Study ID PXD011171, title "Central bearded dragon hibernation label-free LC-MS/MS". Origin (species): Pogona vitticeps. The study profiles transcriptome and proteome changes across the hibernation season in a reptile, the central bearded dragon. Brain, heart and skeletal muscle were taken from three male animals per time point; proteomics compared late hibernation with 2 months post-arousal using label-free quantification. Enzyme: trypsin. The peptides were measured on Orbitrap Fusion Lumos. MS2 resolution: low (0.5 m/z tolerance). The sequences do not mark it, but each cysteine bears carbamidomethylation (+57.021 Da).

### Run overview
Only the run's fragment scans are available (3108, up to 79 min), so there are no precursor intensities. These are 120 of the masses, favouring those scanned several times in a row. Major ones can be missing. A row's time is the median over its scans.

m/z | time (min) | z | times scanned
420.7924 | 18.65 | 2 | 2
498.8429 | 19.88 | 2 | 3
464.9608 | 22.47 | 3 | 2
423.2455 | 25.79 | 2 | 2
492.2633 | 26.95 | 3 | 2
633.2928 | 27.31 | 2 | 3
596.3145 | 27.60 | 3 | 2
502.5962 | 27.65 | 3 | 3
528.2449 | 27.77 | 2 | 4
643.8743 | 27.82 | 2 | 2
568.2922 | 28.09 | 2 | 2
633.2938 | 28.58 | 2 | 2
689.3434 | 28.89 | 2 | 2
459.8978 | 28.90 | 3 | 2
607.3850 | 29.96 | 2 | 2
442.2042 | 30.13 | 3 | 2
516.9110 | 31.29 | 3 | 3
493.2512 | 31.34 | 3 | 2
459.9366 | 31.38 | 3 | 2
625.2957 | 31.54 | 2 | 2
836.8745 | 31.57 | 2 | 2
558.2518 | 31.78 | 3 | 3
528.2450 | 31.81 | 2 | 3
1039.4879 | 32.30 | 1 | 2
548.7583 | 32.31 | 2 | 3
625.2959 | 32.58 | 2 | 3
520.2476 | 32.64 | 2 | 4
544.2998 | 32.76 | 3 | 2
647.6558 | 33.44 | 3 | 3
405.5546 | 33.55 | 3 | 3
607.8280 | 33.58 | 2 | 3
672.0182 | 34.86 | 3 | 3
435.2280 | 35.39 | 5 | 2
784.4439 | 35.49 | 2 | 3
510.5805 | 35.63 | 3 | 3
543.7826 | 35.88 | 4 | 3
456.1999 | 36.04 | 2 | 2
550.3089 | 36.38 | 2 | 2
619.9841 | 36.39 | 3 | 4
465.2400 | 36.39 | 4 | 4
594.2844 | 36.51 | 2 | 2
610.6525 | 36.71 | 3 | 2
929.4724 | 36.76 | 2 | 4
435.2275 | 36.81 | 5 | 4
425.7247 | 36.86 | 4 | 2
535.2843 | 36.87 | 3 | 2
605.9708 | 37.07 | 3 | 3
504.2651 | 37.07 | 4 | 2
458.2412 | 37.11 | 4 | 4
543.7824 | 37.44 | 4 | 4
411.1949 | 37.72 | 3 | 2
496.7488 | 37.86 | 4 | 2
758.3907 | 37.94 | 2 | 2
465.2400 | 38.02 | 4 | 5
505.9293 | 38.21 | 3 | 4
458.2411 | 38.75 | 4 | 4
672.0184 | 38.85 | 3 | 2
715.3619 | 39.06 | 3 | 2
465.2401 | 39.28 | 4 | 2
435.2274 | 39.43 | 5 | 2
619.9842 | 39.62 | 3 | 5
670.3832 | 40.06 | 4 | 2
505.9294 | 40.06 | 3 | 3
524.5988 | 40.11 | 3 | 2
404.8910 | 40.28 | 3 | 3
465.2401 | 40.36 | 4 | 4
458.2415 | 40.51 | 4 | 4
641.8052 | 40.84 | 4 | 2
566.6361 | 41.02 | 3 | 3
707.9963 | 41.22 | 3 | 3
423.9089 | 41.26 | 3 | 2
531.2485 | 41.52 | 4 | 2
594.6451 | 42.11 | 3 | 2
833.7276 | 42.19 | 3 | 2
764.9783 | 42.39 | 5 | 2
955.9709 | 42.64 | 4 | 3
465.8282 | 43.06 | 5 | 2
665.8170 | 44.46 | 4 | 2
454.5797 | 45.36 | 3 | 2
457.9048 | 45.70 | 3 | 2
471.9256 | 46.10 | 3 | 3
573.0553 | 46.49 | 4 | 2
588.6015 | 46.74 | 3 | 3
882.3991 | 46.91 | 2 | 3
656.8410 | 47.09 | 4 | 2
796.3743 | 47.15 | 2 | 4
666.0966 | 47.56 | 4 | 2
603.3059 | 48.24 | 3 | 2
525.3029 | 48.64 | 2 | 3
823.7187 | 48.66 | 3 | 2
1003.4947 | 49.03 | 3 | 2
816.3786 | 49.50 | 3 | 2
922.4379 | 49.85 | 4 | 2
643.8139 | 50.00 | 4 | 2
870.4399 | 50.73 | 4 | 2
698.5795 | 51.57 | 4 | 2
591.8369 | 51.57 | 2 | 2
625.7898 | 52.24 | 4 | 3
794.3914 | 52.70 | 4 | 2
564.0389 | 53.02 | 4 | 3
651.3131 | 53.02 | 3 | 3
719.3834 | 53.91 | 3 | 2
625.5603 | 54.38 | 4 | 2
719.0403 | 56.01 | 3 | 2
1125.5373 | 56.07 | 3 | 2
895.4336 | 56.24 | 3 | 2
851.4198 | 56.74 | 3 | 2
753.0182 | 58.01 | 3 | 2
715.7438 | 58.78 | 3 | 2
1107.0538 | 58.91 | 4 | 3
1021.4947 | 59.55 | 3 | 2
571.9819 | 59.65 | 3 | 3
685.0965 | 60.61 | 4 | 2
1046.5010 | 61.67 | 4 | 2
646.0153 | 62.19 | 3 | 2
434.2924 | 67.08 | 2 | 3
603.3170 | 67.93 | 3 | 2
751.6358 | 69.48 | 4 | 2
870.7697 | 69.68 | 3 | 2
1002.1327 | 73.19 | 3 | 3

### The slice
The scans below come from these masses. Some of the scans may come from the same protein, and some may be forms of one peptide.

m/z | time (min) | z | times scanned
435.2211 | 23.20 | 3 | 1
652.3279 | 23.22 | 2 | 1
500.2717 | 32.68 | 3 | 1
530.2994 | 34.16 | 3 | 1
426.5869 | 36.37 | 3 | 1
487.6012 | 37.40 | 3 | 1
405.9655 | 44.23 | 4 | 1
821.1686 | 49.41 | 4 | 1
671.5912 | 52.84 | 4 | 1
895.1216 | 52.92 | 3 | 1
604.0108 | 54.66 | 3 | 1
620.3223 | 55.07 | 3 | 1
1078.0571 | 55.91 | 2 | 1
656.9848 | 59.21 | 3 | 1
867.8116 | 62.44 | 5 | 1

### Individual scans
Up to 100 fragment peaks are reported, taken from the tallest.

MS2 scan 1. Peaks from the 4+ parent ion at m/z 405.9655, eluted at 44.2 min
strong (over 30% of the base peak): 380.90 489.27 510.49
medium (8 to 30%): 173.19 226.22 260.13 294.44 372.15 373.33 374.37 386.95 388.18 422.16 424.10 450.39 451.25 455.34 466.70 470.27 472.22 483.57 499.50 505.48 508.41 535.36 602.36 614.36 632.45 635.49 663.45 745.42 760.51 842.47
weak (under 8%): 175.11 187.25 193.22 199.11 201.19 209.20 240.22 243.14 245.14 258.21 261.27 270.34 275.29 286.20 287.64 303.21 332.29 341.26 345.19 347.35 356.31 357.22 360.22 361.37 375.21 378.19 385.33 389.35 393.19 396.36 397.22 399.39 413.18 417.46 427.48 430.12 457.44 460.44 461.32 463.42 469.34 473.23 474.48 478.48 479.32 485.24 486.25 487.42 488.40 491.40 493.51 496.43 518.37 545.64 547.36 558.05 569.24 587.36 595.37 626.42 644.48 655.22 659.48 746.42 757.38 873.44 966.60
Fragment matches:
- 380.90: y6++
- 489.27: b4+
- 510.49: y9++
- 535.36: y4+
- 760.51: y6+
- 663.45: y5+
- 466.70: y8++
- 226.22: b2-NH3+
- 472.22: b4-NH3+
- 602.36: b5+
- 243.14: b2+
- 258.21: y2-NH3+
- 275.29: y2+
- 518.37: y4-NH3+
Interpretation: NKMDISGDPKFLQK (confidence 99%)

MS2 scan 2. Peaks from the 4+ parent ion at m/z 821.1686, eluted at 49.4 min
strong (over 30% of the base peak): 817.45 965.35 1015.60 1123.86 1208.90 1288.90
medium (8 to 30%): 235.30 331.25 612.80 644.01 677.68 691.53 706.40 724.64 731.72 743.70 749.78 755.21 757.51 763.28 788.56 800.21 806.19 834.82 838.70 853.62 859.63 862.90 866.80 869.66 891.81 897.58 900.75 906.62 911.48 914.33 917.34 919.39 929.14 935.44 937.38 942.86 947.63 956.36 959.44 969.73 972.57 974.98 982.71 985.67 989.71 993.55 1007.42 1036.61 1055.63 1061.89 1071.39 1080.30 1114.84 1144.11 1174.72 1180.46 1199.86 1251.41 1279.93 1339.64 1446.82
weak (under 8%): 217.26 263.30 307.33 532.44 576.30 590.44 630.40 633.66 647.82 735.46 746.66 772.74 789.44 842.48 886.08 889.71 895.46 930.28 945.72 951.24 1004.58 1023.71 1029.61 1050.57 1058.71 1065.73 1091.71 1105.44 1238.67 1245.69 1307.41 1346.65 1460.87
Fragment matches:
- 965.35: y18++
- 1123.86: y21++
- 1288.90: y24++
- 1015.60: y19++
- 1208.90: y23++
- 859.63: y24+++
- 644.01: y18+++
- 1080.30: y20++
- 935.44: y26+++
- 917.34: b26+++
- 947.63: y8+
- 691.53: y6+
- 677.68: y19+++ or b12++
- 1174.72: y10+
- 1180.46: y22++
- 911.48: b17++
- 1036.61: b9+
- 706.40: b6+
- 1105.44: b10-H2O+
- 895.46: a8+
- 263.30: b2+
- 1245.69: y11+
- 590.44: y5+
- 307.33: y2+
- 576.30: b5-NH3+
- 1460.87: y13+
Interpretation: VYSENICGLSETPGVSKNTANIQKTGIICK (confidence 99%)

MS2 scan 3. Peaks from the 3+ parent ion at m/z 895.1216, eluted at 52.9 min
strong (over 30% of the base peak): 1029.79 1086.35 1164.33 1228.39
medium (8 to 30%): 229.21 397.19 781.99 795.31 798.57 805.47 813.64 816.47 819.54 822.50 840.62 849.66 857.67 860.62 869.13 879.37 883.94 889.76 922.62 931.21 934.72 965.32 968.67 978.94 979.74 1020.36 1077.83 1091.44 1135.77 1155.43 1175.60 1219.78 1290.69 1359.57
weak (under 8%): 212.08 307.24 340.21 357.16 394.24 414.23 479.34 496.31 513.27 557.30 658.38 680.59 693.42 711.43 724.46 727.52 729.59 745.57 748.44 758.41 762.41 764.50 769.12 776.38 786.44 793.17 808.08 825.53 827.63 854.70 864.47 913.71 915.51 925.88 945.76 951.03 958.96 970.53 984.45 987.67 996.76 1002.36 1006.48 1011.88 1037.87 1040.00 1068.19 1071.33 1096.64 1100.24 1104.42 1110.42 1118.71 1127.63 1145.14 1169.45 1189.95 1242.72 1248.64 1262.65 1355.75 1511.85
Fragment matches:
- 1164.33: y21++
- 1086.35: y19++
- 1029.79: y18++
- 1228.39: y22++
- 1135.77: y20++
- 816.47: y7+
- 922.62: y16++
- 1175.60: y10+
- 1359.57: y12+
- 978.94: y17++
- 822.50: y14++ or b8-H2O+
- 879.37: y15++
- 931.21: y8+
- 229.21: b2+
- 819.54: y22+++
- 840.62: b8+
- 934.72: b17++
- 397.19: b4-NH3+
- 658.38: y5+
- 340.21: b3-NH3+
- 414.23: b4+
- 357.16: b3+
- 727.52: b7+
- 394.24: y3+
- 307.24: y2+
- 557.30: y4+
- 1262.65: y11+
- 212.08: b2-NH3+
- 513.27: b5+
Interpretation: NNQGVLTLSIRKPSPFDSATYSCK (confidence 99%)

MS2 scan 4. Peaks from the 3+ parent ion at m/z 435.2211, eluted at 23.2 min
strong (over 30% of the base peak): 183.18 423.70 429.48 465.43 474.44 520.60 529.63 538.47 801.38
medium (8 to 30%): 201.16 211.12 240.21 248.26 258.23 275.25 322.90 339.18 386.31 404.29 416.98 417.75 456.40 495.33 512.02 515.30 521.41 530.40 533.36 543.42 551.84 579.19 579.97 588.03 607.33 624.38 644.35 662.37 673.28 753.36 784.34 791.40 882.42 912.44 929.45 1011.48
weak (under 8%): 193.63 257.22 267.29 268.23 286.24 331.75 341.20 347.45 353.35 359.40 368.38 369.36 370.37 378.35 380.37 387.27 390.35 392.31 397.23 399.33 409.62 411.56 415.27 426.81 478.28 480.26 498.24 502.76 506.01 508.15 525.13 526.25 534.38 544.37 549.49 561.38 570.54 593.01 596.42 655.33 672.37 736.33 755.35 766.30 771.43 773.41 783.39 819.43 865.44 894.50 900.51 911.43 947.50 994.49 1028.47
Fragment matches:
- 538.47: y8++
- 429.48: precursor-H2O+++
- 474.44: y7++
- 465.43: y7-H2O++
- 533.36: y4+
- 495.33: b4-H2O+
- 588.03: y9++
- 201.16: a2+
- 275.25: y2+
- 515.30: b8++ or y4-H2O+
- 211.12: b2-H2O+
- 339.18: b3-H2O+
- 753.36: b6-H2O+
- 386.31: b6++ or y3-H2O+
- 1011.48: b8-H2O+
- 662.37: y5+
- 882.42: b7-H2O+
- 404.29: y3+
- 791.40: y6+
- 900.51: b7+
- 534.38: y4+ isotope
- 331.75: y5++
- 947.50: y7+
- 771.43: b6+
Interpretation: EVQREEEEKK (confidence 99%)

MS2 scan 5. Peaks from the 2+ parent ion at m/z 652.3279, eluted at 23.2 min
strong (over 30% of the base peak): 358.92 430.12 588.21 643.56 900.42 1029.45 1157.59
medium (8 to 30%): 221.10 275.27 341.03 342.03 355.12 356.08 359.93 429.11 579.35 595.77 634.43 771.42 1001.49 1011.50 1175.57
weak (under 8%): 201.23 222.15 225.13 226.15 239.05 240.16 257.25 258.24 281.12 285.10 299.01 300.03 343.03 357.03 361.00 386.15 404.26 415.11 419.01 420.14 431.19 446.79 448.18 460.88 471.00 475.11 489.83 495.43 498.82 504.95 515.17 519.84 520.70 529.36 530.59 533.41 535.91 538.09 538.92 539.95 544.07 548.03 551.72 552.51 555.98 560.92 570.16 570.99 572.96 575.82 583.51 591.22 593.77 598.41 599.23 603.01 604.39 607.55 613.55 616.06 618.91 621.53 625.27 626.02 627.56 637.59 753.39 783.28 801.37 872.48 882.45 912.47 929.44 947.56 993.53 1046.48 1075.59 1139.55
Same neutral mass as scan 4, in a different charge state and at about the same time. Shared peaks include scan 4's b6+, b7+, y2+, y3+, y4+, y7+ and y9++.
Fragment matches:
- 1029.45: b8+
- 643.56: precursor-H2O++
- 1157.59: b9+
- 588.21: y9++
- 900.42: b7+
- 275.27: y2+
- 1011.50: b8-H2O+
- 771.42: b6+
- 1001.49: a8+
- 1139.55: b9-H2O+
- 882.45: b7-H2O+
- 404.26: y3+
- 201.23: a2+
- 533.41: y4+
- 1075.59: y8+
- 947.56: y7+
- 258.24: y2-NH3+
- 753.39: b6-H2O+
- 257.25: y2-H2O+
- 872.48: a7+
Interpretation: EVQREEEEKK (confidence 99%)

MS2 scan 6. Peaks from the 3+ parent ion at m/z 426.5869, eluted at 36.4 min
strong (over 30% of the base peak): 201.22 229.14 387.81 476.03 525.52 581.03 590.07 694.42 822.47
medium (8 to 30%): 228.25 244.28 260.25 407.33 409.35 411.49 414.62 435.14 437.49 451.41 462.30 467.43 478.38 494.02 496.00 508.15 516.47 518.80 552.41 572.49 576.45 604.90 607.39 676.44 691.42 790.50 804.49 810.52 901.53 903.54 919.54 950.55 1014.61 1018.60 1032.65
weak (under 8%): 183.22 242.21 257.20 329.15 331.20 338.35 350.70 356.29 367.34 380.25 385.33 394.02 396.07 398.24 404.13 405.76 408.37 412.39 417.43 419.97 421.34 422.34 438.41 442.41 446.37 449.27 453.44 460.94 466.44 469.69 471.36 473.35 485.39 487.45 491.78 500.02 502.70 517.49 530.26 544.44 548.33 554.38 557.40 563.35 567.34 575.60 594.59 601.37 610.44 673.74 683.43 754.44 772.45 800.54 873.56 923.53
Fragment matches:
- 581.03: y10-H2O++
- 590.07: y10++
- 822.47: y7+
- 525.52: y9++
- 476.03: y8++
- 694.42: y6+
- 201.22: a2+
- 229.14: b2+
- 950.55: y8+
- 478.38: y4+
- 804.49: y7-H2O+
- 676.44: y6-H2O+
- 516.47: y9-H2O++
- 407.33: y3+
- 260.25: y2+
- 1032.65: y9-NH3+
- 1018.60: b9+
- 607.39: y5+
- 242.21: y2-H2O+
- 800.54: b7+
Interpretation: VEVKKSEAFIK (confidence 99%)

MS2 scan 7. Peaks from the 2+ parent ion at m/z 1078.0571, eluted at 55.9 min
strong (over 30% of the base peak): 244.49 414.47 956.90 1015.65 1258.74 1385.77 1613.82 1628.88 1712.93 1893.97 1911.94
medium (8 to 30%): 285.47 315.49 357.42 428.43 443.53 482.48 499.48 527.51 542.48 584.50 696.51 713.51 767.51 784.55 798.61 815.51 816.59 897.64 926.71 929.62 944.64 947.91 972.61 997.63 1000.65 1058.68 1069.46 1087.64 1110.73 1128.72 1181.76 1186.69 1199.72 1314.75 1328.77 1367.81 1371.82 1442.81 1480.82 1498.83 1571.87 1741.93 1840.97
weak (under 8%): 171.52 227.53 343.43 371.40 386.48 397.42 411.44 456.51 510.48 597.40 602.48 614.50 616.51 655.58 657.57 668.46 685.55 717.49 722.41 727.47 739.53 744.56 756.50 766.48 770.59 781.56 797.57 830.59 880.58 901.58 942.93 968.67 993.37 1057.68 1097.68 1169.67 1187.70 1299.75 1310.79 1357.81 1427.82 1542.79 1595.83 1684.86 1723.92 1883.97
Fragment matches:
- 244.49: y2+
- 1911.94: b18+
- 1628.88: y15+
- 1613.82: b15+
- 1258.74: y11+
- 1385.77: b13+
- 414.47: b4+
- 956.90: b18++
- 1712.93: b16+
- 1893.97: b18-H2O+
- 1498.83: b14+
- 1442.81: y13+
- 784.55: b8+
- 1840.97: b17+
- 1371.82: y12+
- 315.49: y3+
- 1367.81: b13-H2O+
- 1741.93: y16+
- 443.53: y4+
- 1058.68: y9+
- 897.64: b9+
- 527.51: b5+
- 542.48: y5+
- 767.51: b8-NH3+
- 713.51: b7+
- 285.47: b3+
- 1480.82: b14-H2O+
- 1571.87: y14+
- 1069.46: precursor-H2O++
- 696.51: b7-NH3+
- 499.48: a5+
- 584.50: b6+
- 1883.97: a18+
- 386.48: a4+
- 685.55: a7+
- 397.42: b4-NH3+
- 968.67: b10+
- 993.37: y18++
- 657.57: y6+
- 770.59: y7+
- 1097.68: b11+
- 510.48: b5-NH3+
- 1723.92: y16-H2O+
- 1684.86: a16+
- 766.48: b8-H2O+
- 1595.83: b15-H2O+
- 1169.67: y10-H2O+
- 1357.81: a13+
- 756.50: a8+
Interpretation: AVNELGEAIAECKLDVKAPQ (confidence 99%)

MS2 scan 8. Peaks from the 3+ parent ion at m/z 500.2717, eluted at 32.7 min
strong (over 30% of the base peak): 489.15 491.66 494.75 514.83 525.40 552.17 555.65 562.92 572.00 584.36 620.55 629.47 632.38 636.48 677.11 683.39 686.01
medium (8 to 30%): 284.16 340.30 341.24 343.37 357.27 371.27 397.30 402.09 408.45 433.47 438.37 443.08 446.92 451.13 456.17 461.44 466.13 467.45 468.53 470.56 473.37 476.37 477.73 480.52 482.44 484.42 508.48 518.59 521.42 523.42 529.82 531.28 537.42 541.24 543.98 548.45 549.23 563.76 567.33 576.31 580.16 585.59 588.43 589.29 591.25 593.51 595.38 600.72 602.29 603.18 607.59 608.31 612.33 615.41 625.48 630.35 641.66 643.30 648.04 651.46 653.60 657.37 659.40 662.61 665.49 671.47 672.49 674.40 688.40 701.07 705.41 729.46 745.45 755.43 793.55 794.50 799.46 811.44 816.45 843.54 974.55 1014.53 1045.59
Fragment matches:
- 572.00: y10++
- 686.01: y12++
- 629.47: y11++
- 525.40: b5+
- 677.11: b12++
- 683.39: y6+
- 584.36: y5+
- 688.40: b6+
- 357.27: b3+
- 811.44: y7+
- 284.16: y2+
- 567.33: y5-NH3+
- 974.55: y8+
- 816.45: b7+
- 523.42: y9++
- 341.24: y3+
- 608.31: b11++
- 1045.59: y9+
Interpretation: KLDPAYQVDKGHK (confidence 98%)

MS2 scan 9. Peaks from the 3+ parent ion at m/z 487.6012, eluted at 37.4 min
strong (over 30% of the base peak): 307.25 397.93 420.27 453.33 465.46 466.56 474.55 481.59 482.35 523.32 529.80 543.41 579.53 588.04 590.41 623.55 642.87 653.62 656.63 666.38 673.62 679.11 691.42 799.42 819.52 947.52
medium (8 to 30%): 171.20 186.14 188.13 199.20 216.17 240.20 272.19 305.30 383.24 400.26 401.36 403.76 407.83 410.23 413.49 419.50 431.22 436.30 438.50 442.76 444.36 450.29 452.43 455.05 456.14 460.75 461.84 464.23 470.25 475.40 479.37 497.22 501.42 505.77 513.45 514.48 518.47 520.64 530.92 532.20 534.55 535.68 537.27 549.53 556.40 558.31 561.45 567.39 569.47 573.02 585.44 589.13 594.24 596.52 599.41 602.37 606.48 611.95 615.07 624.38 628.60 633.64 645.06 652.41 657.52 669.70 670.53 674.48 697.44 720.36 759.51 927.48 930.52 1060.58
Relative to scan 2, the neutral mass is about 1820.86 Da lighter. Recurring here: scan 2's y2+, y5+, y6+ and y8+.
Fragment matches:
- 623.55: y11++
- 588.04: y10++
- 481.59: precursor-H2O+++
- 691.42: y6+
- 590.41: y5+
- 819.52: y7+
- 307.25: y2+
- 474.55: y8++
- 947.52: y8+
- 420.27: y3+
- 188.13: a2+
- 216.17: b2+
- 436.30: b8++
- 1060.58: y9+
- 383.24: b4-H2O+
Interpretation: NTANIQKTGIICK (confidence 99%)

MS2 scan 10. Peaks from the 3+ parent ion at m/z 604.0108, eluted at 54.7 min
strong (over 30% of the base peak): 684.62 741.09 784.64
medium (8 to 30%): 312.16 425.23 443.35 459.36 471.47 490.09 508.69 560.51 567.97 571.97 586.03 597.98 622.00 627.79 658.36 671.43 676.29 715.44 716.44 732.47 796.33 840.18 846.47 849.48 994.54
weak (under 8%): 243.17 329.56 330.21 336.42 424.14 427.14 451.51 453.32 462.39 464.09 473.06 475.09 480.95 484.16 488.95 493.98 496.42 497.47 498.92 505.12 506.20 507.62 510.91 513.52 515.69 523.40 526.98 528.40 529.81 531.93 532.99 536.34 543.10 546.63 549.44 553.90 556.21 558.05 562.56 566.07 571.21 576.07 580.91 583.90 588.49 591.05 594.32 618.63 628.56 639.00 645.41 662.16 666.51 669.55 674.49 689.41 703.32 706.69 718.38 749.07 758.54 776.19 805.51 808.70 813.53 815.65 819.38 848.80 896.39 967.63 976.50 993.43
Fragment matches:
- 684.62: y12++
- 784.64: y14++
- 741.09: y13++
- 627.79: y11++
- 849.48: y15++
- 312.16: b3-H2O+
- 671.43: y6+
- 840.18: y15-H2O++
- 459.36: y4+
- 425.23: b4-H2O+
- 443.35: b4+
- 758.54: y7+
- 330.21: b3+
- 243.17: b2+
- 669.55: b6+
Interpretation: [+42.0106]-AESIIIRVQSPDGVKR (confidence 99%)

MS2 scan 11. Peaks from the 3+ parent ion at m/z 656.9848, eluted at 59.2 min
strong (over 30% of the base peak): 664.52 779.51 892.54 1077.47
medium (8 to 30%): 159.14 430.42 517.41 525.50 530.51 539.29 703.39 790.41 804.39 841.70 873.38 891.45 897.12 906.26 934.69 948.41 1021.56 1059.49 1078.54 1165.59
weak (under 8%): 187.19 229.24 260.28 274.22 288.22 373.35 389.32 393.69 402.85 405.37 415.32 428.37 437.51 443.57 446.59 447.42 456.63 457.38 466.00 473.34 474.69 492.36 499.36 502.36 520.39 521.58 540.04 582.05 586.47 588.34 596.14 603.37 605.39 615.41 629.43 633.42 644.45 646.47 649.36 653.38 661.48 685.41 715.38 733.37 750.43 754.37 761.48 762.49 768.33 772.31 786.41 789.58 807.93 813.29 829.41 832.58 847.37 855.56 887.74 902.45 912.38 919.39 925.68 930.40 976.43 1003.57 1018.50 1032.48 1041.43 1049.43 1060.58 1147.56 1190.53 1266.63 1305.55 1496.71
Fragment matches:
- 779.51: y7+
- 1077.47: b11+
- 892.54: y8+
- 664.52: y6+
- 948.41: b10+
- 517.41: y5+
- 1059.49: b11-H2O+
- 934.69: y18++
- 804.39: b8+
- 1021.56: y9+
- 906.26: y17++
- 891.45: b9+
- 841.70: y16++
- 539.29: b11++
- 703.39: b7+
- 1165.59: y11+
- 159.14: b2+
- 530.51: b11-H2O++
- 430.42: y4+
- 897.12: y17-H2O++
- 873.38: b9-H2O+
- 930.40: b10-H2O+
- 260.28: y2+
- 786.41: b8-H2O+
- 855.56: b17++
- 653.38: b13++
- 1305.55: b13+
- 288.22: b3+
- 646.47: y6-H2O+
- 588.34: b6+
- 1496.71: y14+
- 499.36: y5-H2O+
- 473.34: b5+
- 373.35: y3+
- 1190.53: b12+
- 1266.63: y12+
Interpretation: TGEGKDDTSGELDFSGLLK (confidence 99%)

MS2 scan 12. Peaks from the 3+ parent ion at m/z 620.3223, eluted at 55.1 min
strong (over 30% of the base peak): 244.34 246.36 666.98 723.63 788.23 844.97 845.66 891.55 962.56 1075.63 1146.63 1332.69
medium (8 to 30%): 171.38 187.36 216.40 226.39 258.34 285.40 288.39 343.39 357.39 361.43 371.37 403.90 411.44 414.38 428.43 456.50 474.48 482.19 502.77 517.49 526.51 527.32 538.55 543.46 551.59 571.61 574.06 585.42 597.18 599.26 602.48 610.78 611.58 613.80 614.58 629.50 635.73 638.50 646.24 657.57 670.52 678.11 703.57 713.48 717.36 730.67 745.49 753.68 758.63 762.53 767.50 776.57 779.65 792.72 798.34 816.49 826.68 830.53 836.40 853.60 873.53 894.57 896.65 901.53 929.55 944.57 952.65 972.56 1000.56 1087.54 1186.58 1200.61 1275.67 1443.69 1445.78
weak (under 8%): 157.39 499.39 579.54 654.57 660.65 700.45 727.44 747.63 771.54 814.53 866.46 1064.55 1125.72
Relative to scan 7, the neutral mass is about 296.15 Da lighter. Shared peaks include that scan's b4+ and b7+. Shifted by that mass: scan 7's y5+ to 246.36 (y2+ here), y6+ to 361.43 (y3+ here), y7+ to 474.48 (y4+ here), y9+ to 762.53 (y6+ here), y11+ to 962.56 (y8+ here).
Fragment matches:
- 962.56: y8+
- 666.98: y12++
- 723.63: y13++
- 1332.69: y12+
- 844.97: y15++
- 1075.63: y9+
- 1146.63: y10+
- 246.36: y2+
- 891.55: y7+
- 788.23: y14++
- 762.53: y6+
- 574.06: y10++
- 602.48: y5+
- 414.38: b4+
- 474.48: y4+
- 894.57: y16++
- 614.58: precursor-H2O+++
- 638.50: y11++
- 538.55: y9++
- 1275.67: y11+
- 1445.78: y13+
- 713.48: b7+
- 745.49: y6-NH3+
- 873.53: y7-H2O+
- 629.50: b12++ or y11-H2O++
- 361.43: y3+
- 585.42: y5-NH3+
- 499.39: a5+
Interpretation: AVNELGEAIAECKLDVK (confidence 99%)

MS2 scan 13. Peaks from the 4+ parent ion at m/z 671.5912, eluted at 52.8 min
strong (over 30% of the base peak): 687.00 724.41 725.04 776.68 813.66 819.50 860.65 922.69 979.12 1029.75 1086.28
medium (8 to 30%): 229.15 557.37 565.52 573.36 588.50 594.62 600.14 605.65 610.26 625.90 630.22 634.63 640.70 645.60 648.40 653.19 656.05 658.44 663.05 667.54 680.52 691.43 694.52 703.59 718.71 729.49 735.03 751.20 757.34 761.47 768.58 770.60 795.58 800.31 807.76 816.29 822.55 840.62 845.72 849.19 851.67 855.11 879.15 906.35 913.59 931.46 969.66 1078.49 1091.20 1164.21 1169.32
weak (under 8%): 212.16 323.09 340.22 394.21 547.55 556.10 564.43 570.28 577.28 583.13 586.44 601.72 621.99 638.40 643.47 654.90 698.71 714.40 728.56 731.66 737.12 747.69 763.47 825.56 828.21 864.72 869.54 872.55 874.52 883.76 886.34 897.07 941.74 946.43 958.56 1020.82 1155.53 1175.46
The same neutral mass as scan 3, in a different charge state and at about the same time. The peaks in common include that scan's y10+, y15++, y16++, y17++, y18++, y19++, y21++ and y22+++.
Fragment matches:
- 776.68: y21+++
- 1029.75: y18++
- 819.50: y22+++
- 1086.28: y19++
- 979.12: y17++
- 687.00: y18+++
- 724.41: y19+++
- 922.69: y16++
- 658.44: y5+
- 663.05: b12++
- 816.29: y7+
- 931.46: y8+
- 822.55: y14++ or b8-H2O+
- 588.50: y10++
- 729.49: y6+
- 680.52: y12++
- 557.37: y4+
- 879.15: y15++
- 1164.21: y21++
- 229.15: b2+
- 840.62: b8+
- 1078.49: y9+
- 1175.46: y10+
- 212.16: b2-NH3+
- 394.21: y3+
- 340.22: b3-NH3+
Interpretation: NNQGVLTLSIRKPSPFDSATYSCK (confidence 99%)

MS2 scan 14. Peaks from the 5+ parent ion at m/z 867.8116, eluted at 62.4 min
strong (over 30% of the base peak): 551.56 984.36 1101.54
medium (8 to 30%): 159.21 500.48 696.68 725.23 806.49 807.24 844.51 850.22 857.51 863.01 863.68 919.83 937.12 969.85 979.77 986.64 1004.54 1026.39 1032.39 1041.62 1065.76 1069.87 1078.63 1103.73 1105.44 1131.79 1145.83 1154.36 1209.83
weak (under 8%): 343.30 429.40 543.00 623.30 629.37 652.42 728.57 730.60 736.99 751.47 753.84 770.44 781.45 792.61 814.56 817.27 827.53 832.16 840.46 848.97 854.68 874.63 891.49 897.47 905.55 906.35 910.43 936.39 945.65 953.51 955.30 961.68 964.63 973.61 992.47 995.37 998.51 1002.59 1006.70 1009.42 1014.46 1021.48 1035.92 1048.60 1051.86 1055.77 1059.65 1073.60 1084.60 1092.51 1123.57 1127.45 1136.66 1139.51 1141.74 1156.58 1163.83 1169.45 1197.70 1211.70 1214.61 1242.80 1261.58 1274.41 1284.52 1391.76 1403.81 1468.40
Fragment matches:
- 1101.54: y9+
- 551.56: y9++
- 984.36: b18++
- 919.83: b17++
- 696.68: b13++
- 1103.73: y18++
- 1065.76: b19++
- 1145.83: b20++
- 1041.62: b27+++
- 844.51: y7+
- 1004.54: y8+
- 863.01: b16++ or b23-H2O+++
- 500.48: y4+
- 1078.63: a10+
- 806.49: b15++
- 850.22: b22+++
- 159.21: immonium W
- 1209.83: b21++
- 725.23: b14++
- 986.64: y8-H2O+
- 1084.60: y9-NH3+
- 1274.41: b22++
- 730.60: y6+
- 652.42: b5+
- 1163.83: b11+
- 1391.76: b13+
- 629.37: y5+
- 1403.81: b25++
- 1468.40: b26++
- 343.30: b2+
- 1214.61: y10+
Interpretation: WRPPDRIGAGGIDGYLIEYCKEGSDEWIPCNTEPVER (confidence 99%)

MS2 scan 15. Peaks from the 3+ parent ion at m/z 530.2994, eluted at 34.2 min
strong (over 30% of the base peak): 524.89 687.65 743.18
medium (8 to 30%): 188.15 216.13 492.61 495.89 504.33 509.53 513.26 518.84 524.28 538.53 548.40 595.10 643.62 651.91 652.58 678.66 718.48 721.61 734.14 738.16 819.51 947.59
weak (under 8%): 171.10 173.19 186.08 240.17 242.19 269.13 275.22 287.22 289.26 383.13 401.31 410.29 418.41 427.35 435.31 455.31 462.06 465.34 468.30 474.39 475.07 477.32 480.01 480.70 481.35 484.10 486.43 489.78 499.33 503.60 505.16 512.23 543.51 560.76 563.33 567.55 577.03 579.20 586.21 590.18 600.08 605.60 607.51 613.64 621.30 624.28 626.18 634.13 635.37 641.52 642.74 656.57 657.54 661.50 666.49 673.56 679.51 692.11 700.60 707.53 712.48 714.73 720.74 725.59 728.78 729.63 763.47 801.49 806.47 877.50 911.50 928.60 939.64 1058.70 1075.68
Compared with scan 9, this peptide measures about 128.09 Da heavier. Shared peaks include scan 9's b2+. Moved by the same mass: scan 9's y2+ to 435.31 (y3+ here), y3+ to 548.40 (y4+ here), y5+ to 718.48 (y6+ here), y6+ to 819.51 (y7+ here), y7+ to 947.59 (y8+ here).
Fragment matches:
- 687.65: y12++
- 738.16: y13++
- 651.91: y11++
- 819.51: y7+
- 595.10: y10++
- 524.28: precursor-H2O+++
- 718.48: y6+
- 216.13: b2+
- 947.59: y8+
- 548.40: y4+
- 188.15: a2+
- 678.66: y12-H2O++
- 538.53: y9++
- 492.61: y13+++
- 435.31: y3+
- 1075.68: y9+
- 410.29: y7++
- 661.50: y5+
- 474.39: y8++
- 928.60: b9+
- 275.22: y2+
- 287.22: b3+
- 269.13: b3-H2O+
Interpretation: NTANIQKTGIICKK (confidence 99%)

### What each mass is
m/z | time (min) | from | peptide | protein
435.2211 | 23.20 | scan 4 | EVQREEEEKK | MYBPC2
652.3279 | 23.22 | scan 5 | EVQREEEEKK | MYBPC2
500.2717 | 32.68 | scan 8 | KLDPAYQVDKGHK | MYBPC2
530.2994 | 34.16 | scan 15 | NTANIQKTGIICKK | MYBPC2
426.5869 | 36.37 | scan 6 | VEVKKSEAFIK | MYBPC2
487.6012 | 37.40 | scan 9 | NTANIQKTGIICK | MYBPC2
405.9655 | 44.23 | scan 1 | NKMDISGDPKFLQK | MYBPC2
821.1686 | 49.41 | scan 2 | VYSENICGLSETPGVSKNTANIQKTGIICK | MYBPC2
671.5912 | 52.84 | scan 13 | NNQGVLTLSIRKPSPFDSATYSCK | MYBPC2
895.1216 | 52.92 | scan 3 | NNQGVLTLSIRKPSPFDSATYSCK | MYBPC2
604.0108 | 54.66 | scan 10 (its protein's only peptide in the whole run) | [+42.0106]-AESIIIRVQSPDGVKR | NPLOC4 (rests on one peptide)
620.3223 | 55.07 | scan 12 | AVNELGEAIAECKLDVK | MYBPC2
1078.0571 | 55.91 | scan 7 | AVNELGEAIAECKLDVKAPQ | MYBPC2
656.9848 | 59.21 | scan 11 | TGEGKDDTSGELDFSGLLK | MYBPC2
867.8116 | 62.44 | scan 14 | WRPPDRIGAGGIDGYLIEYCKEGSDEWIPCNTEPVER | MYBPC2

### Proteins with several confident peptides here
- Scans 1, 2, 3, 4, 5, 6, 7, 8, 9, 11, 12, 13, 14 and 15: 12 peptides of Myosin-binding protein C, fast-type isoform X1 (MYBPC2, A0A6J0UT60). These scans cover residues 170-188, 191-200, 253-276, 759-795, 1008-1038 and 1086-1143 of its 1143 residues.